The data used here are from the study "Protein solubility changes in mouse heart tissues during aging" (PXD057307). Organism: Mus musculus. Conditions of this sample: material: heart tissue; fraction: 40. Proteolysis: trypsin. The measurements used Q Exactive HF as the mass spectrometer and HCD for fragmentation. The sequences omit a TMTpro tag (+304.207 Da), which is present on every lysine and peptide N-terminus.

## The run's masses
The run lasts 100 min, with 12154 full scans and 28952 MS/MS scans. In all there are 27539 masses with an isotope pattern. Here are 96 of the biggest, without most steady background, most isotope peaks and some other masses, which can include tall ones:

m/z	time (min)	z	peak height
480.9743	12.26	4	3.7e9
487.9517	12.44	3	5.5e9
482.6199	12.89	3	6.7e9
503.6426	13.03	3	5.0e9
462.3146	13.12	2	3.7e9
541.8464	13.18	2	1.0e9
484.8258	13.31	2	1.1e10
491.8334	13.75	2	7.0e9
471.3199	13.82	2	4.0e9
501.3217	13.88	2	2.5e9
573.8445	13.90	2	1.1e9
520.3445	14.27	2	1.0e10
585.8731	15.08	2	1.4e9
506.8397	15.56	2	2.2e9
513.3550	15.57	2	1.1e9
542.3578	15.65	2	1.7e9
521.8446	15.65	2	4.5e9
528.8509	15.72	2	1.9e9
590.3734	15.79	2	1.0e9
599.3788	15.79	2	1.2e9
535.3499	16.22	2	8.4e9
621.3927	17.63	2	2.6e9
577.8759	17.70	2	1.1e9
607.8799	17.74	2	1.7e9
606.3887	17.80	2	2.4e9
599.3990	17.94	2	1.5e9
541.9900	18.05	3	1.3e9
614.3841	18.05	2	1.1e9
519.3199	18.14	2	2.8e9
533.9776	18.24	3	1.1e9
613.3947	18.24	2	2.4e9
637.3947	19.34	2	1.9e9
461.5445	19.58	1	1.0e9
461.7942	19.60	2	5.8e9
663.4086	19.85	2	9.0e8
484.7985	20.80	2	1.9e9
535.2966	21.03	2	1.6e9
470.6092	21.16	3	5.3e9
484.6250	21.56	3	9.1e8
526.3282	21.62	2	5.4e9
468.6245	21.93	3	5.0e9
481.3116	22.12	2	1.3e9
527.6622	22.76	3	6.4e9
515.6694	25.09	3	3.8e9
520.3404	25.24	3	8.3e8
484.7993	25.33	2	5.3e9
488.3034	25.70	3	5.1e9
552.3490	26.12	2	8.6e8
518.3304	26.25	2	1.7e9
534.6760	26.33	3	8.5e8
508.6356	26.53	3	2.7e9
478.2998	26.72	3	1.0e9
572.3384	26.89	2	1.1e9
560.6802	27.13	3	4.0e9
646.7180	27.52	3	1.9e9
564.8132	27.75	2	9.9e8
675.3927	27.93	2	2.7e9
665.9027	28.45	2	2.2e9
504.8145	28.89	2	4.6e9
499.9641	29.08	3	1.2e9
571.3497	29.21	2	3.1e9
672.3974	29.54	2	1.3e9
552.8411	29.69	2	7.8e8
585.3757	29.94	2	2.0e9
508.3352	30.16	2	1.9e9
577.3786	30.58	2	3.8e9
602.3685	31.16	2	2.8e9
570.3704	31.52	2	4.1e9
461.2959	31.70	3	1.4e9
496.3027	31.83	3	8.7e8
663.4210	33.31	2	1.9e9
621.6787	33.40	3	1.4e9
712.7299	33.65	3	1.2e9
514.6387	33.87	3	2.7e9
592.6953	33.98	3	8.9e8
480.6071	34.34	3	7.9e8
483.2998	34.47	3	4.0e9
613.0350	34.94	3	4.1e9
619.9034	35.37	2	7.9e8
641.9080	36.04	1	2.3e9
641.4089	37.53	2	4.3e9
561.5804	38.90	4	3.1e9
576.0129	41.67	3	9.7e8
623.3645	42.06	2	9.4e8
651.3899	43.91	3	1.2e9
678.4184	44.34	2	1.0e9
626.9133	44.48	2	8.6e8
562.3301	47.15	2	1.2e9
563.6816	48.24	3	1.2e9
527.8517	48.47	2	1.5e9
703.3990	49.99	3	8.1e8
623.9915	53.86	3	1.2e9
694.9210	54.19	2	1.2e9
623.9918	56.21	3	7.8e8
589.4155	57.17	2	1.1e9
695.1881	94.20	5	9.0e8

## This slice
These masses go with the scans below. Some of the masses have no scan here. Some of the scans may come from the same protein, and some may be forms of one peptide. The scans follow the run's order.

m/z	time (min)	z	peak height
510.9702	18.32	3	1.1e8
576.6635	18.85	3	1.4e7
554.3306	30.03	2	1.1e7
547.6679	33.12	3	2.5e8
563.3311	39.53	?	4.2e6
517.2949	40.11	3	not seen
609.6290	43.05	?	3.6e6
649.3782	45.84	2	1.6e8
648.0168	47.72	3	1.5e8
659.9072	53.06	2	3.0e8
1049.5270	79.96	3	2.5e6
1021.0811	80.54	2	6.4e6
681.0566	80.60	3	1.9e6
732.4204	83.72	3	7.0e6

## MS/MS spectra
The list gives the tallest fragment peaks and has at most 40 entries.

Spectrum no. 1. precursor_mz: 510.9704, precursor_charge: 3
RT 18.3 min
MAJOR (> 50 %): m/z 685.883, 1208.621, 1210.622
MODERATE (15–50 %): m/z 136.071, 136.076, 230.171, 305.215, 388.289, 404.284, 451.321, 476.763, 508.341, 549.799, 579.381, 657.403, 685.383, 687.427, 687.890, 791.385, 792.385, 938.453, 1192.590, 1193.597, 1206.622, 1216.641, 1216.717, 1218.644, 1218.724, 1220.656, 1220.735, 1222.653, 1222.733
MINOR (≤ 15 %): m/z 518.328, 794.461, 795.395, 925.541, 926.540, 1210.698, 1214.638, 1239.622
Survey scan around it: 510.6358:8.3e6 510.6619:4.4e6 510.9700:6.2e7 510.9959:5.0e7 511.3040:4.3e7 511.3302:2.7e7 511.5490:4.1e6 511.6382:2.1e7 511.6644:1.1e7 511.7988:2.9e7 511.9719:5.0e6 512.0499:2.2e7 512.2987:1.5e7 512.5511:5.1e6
Marked peaks:
451.321 → y1 +K
508.341 → y2 +G
579.381 → y3 +A
404.284 → b1 +V
518.328 → b2 +N
476.763 → b5^2+ +RYD
657.403 → b3-17
136.076 → imm Y
305.215 → whole tag
Peptide matches:
1. VNRYDAGK (prob. 99%)

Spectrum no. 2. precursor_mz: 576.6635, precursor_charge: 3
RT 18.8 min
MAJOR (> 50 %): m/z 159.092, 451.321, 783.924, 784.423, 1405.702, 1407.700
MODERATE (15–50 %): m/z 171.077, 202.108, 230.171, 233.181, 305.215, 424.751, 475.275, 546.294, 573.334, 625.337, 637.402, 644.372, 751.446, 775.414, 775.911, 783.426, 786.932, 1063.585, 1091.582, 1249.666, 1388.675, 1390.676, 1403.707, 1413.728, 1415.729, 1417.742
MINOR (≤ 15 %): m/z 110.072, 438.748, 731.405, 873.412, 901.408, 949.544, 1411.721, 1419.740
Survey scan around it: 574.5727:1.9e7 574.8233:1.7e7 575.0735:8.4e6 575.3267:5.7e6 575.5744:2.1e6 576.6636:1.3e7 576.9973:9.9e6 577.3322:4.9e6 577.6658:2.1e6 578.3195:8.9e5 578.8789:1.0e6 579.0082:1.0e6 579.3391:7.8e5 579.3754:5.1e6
Marked peaks:
451.321 → y1 +K
637.402 → y2 +W
751.446 → y3 +N
438.748 → b5^2+
1091.582 → b7 +TN
546.294 → b7^2+
625.337 → y8-18^2+
573.334 → b2-17
644.372 → b3-17
731.405 → b4-17
1063.585 → a7
159.092 → imm W
305.215 → whole tag
Peptide matches:
1. REASQTNWK (prob. 99%)

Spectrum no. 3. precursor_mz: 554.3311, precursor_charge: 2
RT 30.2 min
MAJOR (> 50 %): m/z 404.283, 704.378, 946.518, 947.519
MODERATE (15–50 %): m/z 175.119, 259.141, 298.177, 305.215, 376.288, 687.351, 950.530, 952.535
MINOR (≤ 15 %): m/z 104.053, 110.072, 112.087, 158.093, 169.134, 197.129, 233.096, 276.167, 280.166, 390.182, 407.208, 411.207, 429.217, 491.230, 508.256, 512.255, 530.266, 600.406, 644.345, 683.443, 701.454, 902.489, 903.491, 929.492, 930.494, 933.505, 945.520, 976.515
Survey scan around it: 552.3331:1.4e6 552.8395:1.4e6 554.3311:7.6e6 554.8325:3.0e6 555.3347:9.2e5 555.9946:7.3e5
Marked peaks:
175.119 → y1 +R
276.167 → y2 +T
407.208 → y3 +M
508.256 → y4 +T
704.378 → y6 +PV
404.283 → b1 +V
600.406 → b3 +PV
701.454 → b4 +T
158.093 → y1-17
259.141 → y2-17
390.182 → y3-17
491.230 → y4-17
687.351 → y6-17
683.443 → b4-18
376.288 → a1
169.134 → int. PV-28
197.129 → int. PV
233.096 → int. TM
280.166 → int. PVT-18
298.177 → int. PVT
429.217 → int. PVTM
530.266 → int. PVTMT
104.053 → imm M
112.087 → imm R-17
305.215 → whole tag
Peptide matches:
1. VPVTMTR (prob. 99%)

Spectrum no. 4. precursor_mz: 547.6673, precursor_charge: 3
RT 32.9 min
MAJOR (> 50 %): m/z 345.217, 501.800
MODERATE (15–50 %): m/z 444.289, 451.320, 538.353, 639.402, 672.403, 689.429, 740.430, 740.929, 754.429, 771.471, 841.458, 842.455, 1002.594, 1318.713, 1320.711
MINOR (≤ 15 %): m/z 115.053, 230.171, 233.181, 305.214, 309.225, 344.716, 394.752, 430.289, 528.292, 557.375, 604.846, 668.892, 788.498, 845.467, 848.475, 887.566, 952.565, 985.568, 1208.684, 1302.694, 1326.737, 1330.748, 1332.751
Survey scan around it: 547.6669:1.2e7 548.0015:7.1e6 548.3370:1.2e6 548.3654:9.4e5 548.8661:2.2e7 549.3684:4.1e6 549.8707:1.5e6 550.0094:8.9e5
Marked peaks:
451.320 → y1 +K
538.353 → y2 +S
639.402 → y3 +T
754.429 → y4 +D
952.565 → y6 +VV
689.429 → b3 +RLD
345.217 → b3^2+
788.498 → b4 +V
394.752 → b4^2+
887.566 → b5 +V
444.289 → b5^2+
1002.594 → b6 +D
501.800 → b6^2+
557.375 → b2-17
672.403 → b3-17
771.471 → b4-17
985.568 → b6-17
305.214 → whole tag
Peptide matches:
1. RLDVVDTSK (prob. 99%)

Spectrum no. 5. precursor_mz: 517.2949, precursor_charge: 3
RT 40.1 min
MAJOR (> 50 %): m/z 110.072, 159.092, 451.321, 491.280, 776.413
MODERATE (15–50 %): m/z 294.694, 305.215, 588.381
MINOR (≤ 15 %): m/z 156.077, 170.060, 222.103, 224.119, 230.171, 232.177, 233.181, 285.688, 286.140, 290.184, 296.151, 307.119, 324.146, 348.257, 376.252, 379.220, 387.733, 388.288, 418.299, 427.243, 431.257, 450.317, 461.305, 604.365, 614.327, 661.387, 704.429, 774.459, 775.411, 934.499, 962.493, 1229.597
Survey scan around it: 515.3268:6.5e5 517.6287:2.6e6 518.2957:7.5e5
Marked peaks:
451.321 → y1 +K
588.381 → y2 +H
294.694 → y2^2+
774.459 → y3 +W
387.733 → y3^2+
376.252 → b1 +A
491.280 → b2 +D
604.365 → b3 +L
661.387 → b4 +G
776.413 → b5 +D
962.493 → b6 +W
379.220 → y3-17^2+
348.257 → a1
934.499 → a6
286.140 → int. DLG
296.151 → int. WH-28
324.146 → int. WH
110.072 → imm H
159.092 → imm W
305.215 → whole tag
Peptide matches:
1. ADLGDWHK (prob. 99%)

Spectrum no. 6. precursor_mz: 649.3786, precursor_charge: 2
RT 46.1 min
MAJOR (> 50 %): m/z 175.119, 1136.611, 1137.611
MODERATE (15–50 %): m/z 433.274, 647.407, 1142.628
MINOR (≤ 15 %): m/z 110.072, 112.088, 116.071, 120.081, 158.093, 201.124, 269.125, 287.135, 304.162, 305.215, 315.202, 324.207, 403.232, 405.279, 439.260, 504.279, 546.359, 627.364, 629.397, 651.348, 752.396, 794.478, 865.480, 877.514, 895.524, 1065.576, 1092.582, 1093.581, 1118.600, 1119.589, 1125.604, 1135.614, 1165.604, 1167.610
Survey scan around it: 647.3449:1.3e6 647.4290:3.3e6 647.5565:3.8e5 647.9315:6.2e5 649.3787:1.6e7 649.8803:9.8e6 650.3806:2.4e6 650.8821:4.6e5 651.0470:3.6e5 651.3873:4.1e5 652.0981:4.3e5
Marked peaks:
175.119 → y1 +R
304.162 → y2 +E
403.232 → y3 +V
504.279 → y4 +T
651.348 → y5 +F
752.396 → y6 +T
865.480 → y7 +L
433.274 → b1 +Q
546.359 → b2 +L
647.407 → b3 +T
794.478 → b4 +F
895.524 → b5 +T
158.093 → y1-17
287.135 → y2-17
629.397 → b3-18
877.514 → b5-18
405.279 → a1
112.088 → imm R-17
120.081 → imm F
305.215 → whole tag
Peptide matches:
1. QLTFTVER (prob. 99%)

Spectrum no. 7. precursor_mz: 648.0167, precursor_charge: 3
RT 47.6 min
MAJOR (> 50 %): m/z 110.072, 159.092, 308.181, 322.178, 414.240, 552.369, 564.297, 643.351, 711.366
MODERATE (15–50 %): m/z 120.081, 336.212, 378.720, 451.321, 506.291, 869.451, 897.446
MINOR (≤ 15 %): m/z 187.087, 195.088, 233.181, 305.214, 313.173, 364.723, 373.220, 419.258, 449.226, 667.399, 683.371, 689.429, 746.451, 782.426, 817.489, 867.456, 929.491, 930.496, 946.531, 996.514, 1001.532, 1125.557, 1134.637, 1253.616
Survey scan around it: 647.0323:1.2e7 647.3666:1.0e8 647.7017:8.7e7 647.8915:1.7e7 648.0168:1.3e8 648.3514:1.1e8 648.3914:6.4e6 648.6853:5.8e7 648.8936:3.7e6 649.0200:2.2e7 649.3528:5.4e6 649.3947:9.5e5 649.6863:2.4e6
Marked peaks:
451.321 → y1 +K
552.369 → y2 +T
689.429 → y3 +H
746.451 → y4 +G
817.489 → y5 +A
946.531 → y6 +E
564.297 → b3 +GSD
711.366 → b4 +F
897.446 → b5 +W
996.514 → b6 +V
1125.557 → b7 +E
1253.616 → b9 +AG
336.212 → y3-18^2+
364.723 → y4-18^2+
683.371 → a4
869.451 → a5
195.088 → int. GH
110.072 → imm H
120.081 → imm F
159.092 → imm W
305.214 → whole tag
Peptide matches:
1. GSDFWVEAGHTK (prob. 99%)
Likely also present: NSHIAIAFDDTK, charge 3, m/z 647.37; its peaks: b2 506.291, b3 643.351, y3 667.399, y4 782.426, y5 929.491

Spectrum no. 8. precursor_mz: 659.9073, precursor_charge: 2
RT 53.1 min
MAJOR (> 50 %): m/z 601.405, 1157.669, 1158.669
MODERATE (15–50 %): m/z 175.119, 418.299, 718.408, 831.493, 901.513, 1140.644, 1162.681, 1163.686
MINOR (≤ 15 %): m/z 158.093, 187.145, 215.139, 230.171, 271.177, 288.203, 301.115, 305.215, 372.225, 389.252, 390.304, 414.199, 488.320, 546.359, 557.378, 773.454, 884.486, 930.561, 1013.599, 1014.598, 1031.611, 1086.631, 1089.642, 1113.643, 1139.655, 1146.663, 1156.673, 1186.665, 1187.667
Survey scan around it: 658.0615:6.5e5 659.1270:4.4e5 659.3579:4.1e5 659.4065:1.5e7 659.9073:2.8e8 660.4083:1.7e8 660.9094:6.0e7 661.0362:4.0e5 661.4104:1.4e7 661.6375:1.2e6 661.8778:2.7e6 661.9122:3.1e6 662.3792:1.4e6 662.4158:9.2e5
Marked peaks:
175.119 → y1 +R
288.203 → y2 +I
389.252 → y3 +T
488.320 → y4 +V
601.405 → y5 +L
773.454 → y7 +GD
901.513 → y8 +Q
418.299 → b1 +L
546.359 → b2 +Q
718.408 → b4 +GD
831.493 → b5 +L
930.561 → b6 +V
1031.611 → b7 +T
158.093 → y1-17
271.177 → y2-17
372.225 → y3-17
884.486 → y8-17
1013.599 → b7-18
390.304 → a1
187.145 → int. TI-28
215.139 → int. TI
301.115 → int. QGD
414.199 → int. QGDL
305.215 → whole tag
Peptide matches:
1. LQGDLVTIR (prob. 99%)

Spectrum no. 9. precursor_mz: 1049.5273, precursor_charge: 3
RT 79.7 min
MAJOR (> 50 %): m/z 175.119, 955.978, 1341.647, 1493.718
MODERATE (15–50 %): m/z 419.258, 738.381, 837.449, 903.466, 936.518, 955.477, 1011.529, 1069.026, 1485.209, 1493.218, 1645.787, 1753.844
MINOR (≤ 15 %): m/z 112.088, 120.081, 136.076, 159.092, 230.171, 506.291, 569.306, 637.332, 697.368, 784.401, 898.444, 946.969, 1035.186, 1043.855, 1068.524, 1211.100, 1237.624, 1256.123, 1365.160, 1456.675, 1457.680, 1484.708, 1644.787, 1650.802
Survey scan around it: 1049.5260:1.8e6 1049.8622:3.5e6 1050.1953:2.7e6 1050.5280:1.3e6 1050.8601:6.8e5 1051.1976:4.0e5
Marked peaks:
175.119 → y1 +R
784.401 → y6
898.444 → y7 +N
1011.529 → y8 +I
1341.647 → y12
1456.675 → y13 +D
1753.844 → y16 +PTV
955.477 → y17^2+ +R
419.258 → b1 +N
506.291 → b2 +S
637.332 → b3 +M
738.381 → b4 +T
837.449 → b5 +V
936.518 → b6 +V
1237.624 → b8 +WD
697.368 → b9^2+ +R
903.466 → b13^2+
1068.524 → b17^2+
946.969 → y17-17^2+
1043.855 → parent-17^3+
112.088 → imm R-17
120.081 → imm F
136.076 → imm Y
159.092 → imm W
955.978 → y17^2+ isotope
1069.026 → b17^2+ isotope
1457.680 → y13 isotope
Peptide matches:
1. NSMTVVWDRPTVDGGSEINGYFLER (prob. 99%)

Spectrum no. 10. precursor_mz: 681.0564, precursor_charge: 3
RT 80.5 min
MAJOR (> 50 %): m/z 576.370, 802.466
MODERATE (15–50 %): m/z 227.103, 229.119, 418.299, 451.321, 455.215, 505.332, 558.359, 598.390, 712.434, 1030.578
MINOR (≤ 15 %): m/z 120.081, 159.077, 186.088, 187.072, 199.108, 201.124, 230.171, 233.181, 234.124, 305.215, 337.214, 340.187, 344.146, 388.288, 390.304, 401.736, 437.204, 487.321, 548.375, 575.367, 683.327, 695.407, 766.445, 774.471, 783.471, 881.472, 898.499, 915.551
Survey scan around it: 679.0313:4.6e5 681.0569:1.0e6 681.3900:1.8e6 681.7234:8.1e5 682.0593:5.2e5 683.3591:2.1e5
Marked peaks:
451.321 → y1 +K
598.390 → y2 +F
712.434 → y3 +N
783.471 → y4 +A
898.499 → y5 +D
418.299 → b1 +L
505.332 → b2 +S
576.370 → b3 +A
802.466 → b5 +PE
915.551 → b6 +L
1030.578 → b7 +D
695.407 → y3-17
766.445 → y4-17
881.472 → y5-17
487.321 → b2-18
558.359 → b3-18
390.304 → a1
548.375 → a3
774.471 → a5
159.077 → int. SA
186.088 → int. AN
187.072 → int. DA
199.108 → int. PE-28
201.124 → int. LD-28
227.103 → int. PE
229.119 → int. LD
340.187 → int. PEL
344.146 → int. DID
455.215 → int. PELD
683.327 → int. PELDID
120.081 → imm F
305.215 → whole tag
Peptide matches:
1. LSAPELDIDANFK (prob. 99%)

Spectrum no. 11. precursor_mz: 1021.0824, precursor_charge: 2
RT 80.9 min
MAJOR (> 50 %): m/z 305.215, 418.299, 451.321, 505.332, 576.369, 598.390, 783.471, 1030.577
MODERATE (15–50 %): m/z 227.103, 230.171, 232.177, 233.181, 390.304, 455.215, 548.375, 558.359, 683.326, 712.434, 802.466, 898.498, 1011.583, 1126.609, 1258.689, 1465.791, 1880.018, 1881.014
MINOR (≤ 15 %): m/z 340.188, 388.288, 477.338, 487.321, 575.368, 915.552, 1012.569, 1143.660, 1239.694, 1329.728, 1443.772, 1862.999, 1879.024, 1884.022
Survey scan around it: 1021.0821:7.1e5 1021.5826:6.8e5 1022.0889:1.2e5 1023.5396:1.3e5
The same neutral mass as scan 10, at another charge and at about the same time. Shared peaks include that scan's b5, b6, b7, y1, y2, y3, y4 and y5.
Marked peaks:
451.321 → y1 +K
598.390 → y2 +F
712.434 → y3 +N
783.471 → y4 +A
898.498 → y5 +D
1011.583 → y6 +I
1126.609 → y7 +D
1239.694 → y8 +L
1465.791 → y10 +PE
418.299 → b1 +L
505.332 → b2 +S
576.369 → b3 +A
802.466 → b5 +PE
915.552 → b6 +L
1030.577 → b7 +D
1143.660 → b8 +I
1258.689 → b9 +D
1329.728 → b10 +A
1443.772 → b11 +N
487.321 → b2-18
558.359 → b3-18
390.304 → a1
477.338 → a2
548.375 → a3
1012.569 → parent-17^2+
227.103 → int. PE
340.188 → int. PEL
455.215 → int. PELD
683.326 → int. PELDID
305.215 → whole tag
Peptide matches:
1. LSAPELDIDANFK (prob. 99%)

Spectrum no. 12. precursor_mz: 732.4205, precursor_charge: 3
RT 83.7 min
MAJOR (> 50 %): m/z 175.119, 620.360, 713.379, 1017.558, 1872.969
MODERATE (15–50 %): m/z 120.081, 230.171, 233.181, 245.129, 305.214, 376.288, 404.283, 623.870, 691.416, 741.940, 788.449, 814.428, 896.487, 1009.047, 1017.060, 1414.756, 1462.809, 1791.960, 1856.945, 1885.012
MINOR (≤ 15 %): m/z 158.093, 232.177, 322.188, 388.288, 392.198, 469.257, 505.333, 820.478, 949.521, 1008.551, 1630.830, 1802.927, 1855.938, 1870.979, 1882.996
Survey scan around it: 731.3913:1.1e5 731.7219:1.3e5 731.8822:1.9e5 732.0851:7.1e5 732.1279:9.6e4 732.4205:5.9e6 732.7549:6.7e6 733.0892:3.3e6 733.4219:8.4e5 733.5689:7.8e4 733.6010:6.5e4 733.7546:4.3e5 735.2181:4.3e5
Marked peaks:
175.119 → y1 +R
322.188 → y2 +F
469.257 → y3 +F
713.379 → y5 +PF
814.428 → y6 +T
623.870 → y7^2+ +K
1462.809 → y9 +SE
788.449 → y10^2+ +L
1791.960 → y12 +TD
896.487 → y12^2+
404.283 → b1 +V
505.333 → b2 +T
620.360 → b3 +D
820.478 → b5 +LS
949.521 → b6 +E
691.416 → b7^2+ +K
741.940 → b8^2+ +T
158.093 → y1-17
376.288 → a1
245.129 → int. PF
392.198 → int. PFF
120.081 → imm F
305.214 → whole tag
Peptide matches:
1. VTDLSEKTPFFFR (prob. 99%)

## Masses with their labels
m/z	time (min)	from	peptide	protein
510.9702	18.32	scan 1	VNRYDAGK	Ttn
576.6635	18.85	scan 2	REASQTNWK	Ttn
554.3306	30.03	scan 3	VPVTMTR	Ttn
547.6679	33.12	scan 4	RLDVVDTSK	Ttn
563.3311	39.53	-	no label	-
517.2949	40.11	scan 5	ADLGDWHK	Ttn
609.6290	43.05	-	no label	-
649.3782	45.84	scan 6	QLTFTVER	Ttn
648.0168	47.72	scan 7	GSDFWVEAGHTK	Ttn
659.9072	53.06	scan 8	LQGDLVTIR	Ttn
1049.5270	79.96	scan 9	NSMTVVWDRPTVDGGSEINGYFLER	Ttn
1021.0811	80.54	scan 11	LSAPELDIDANFK	Ttn
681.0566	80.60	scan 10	LSAPELDIDANFK	Ttn
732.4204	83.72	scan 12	VTDLSEKTPFFFR	Ttn

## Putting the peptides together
- Scans 1, 2, 3, 4, 5, 6, 7, 8, 9, 10, 11 and 12: 11 peptides of Titin (Ttn, A2ASS6). These scans cover residues 28869-28893, 29215-29227, 29486-29494, 30084-30091, 30141-30153, 30340-30348, 30377-30396, 30841-30849, 31296-31303 and 31773-31779 of its 35213 residues.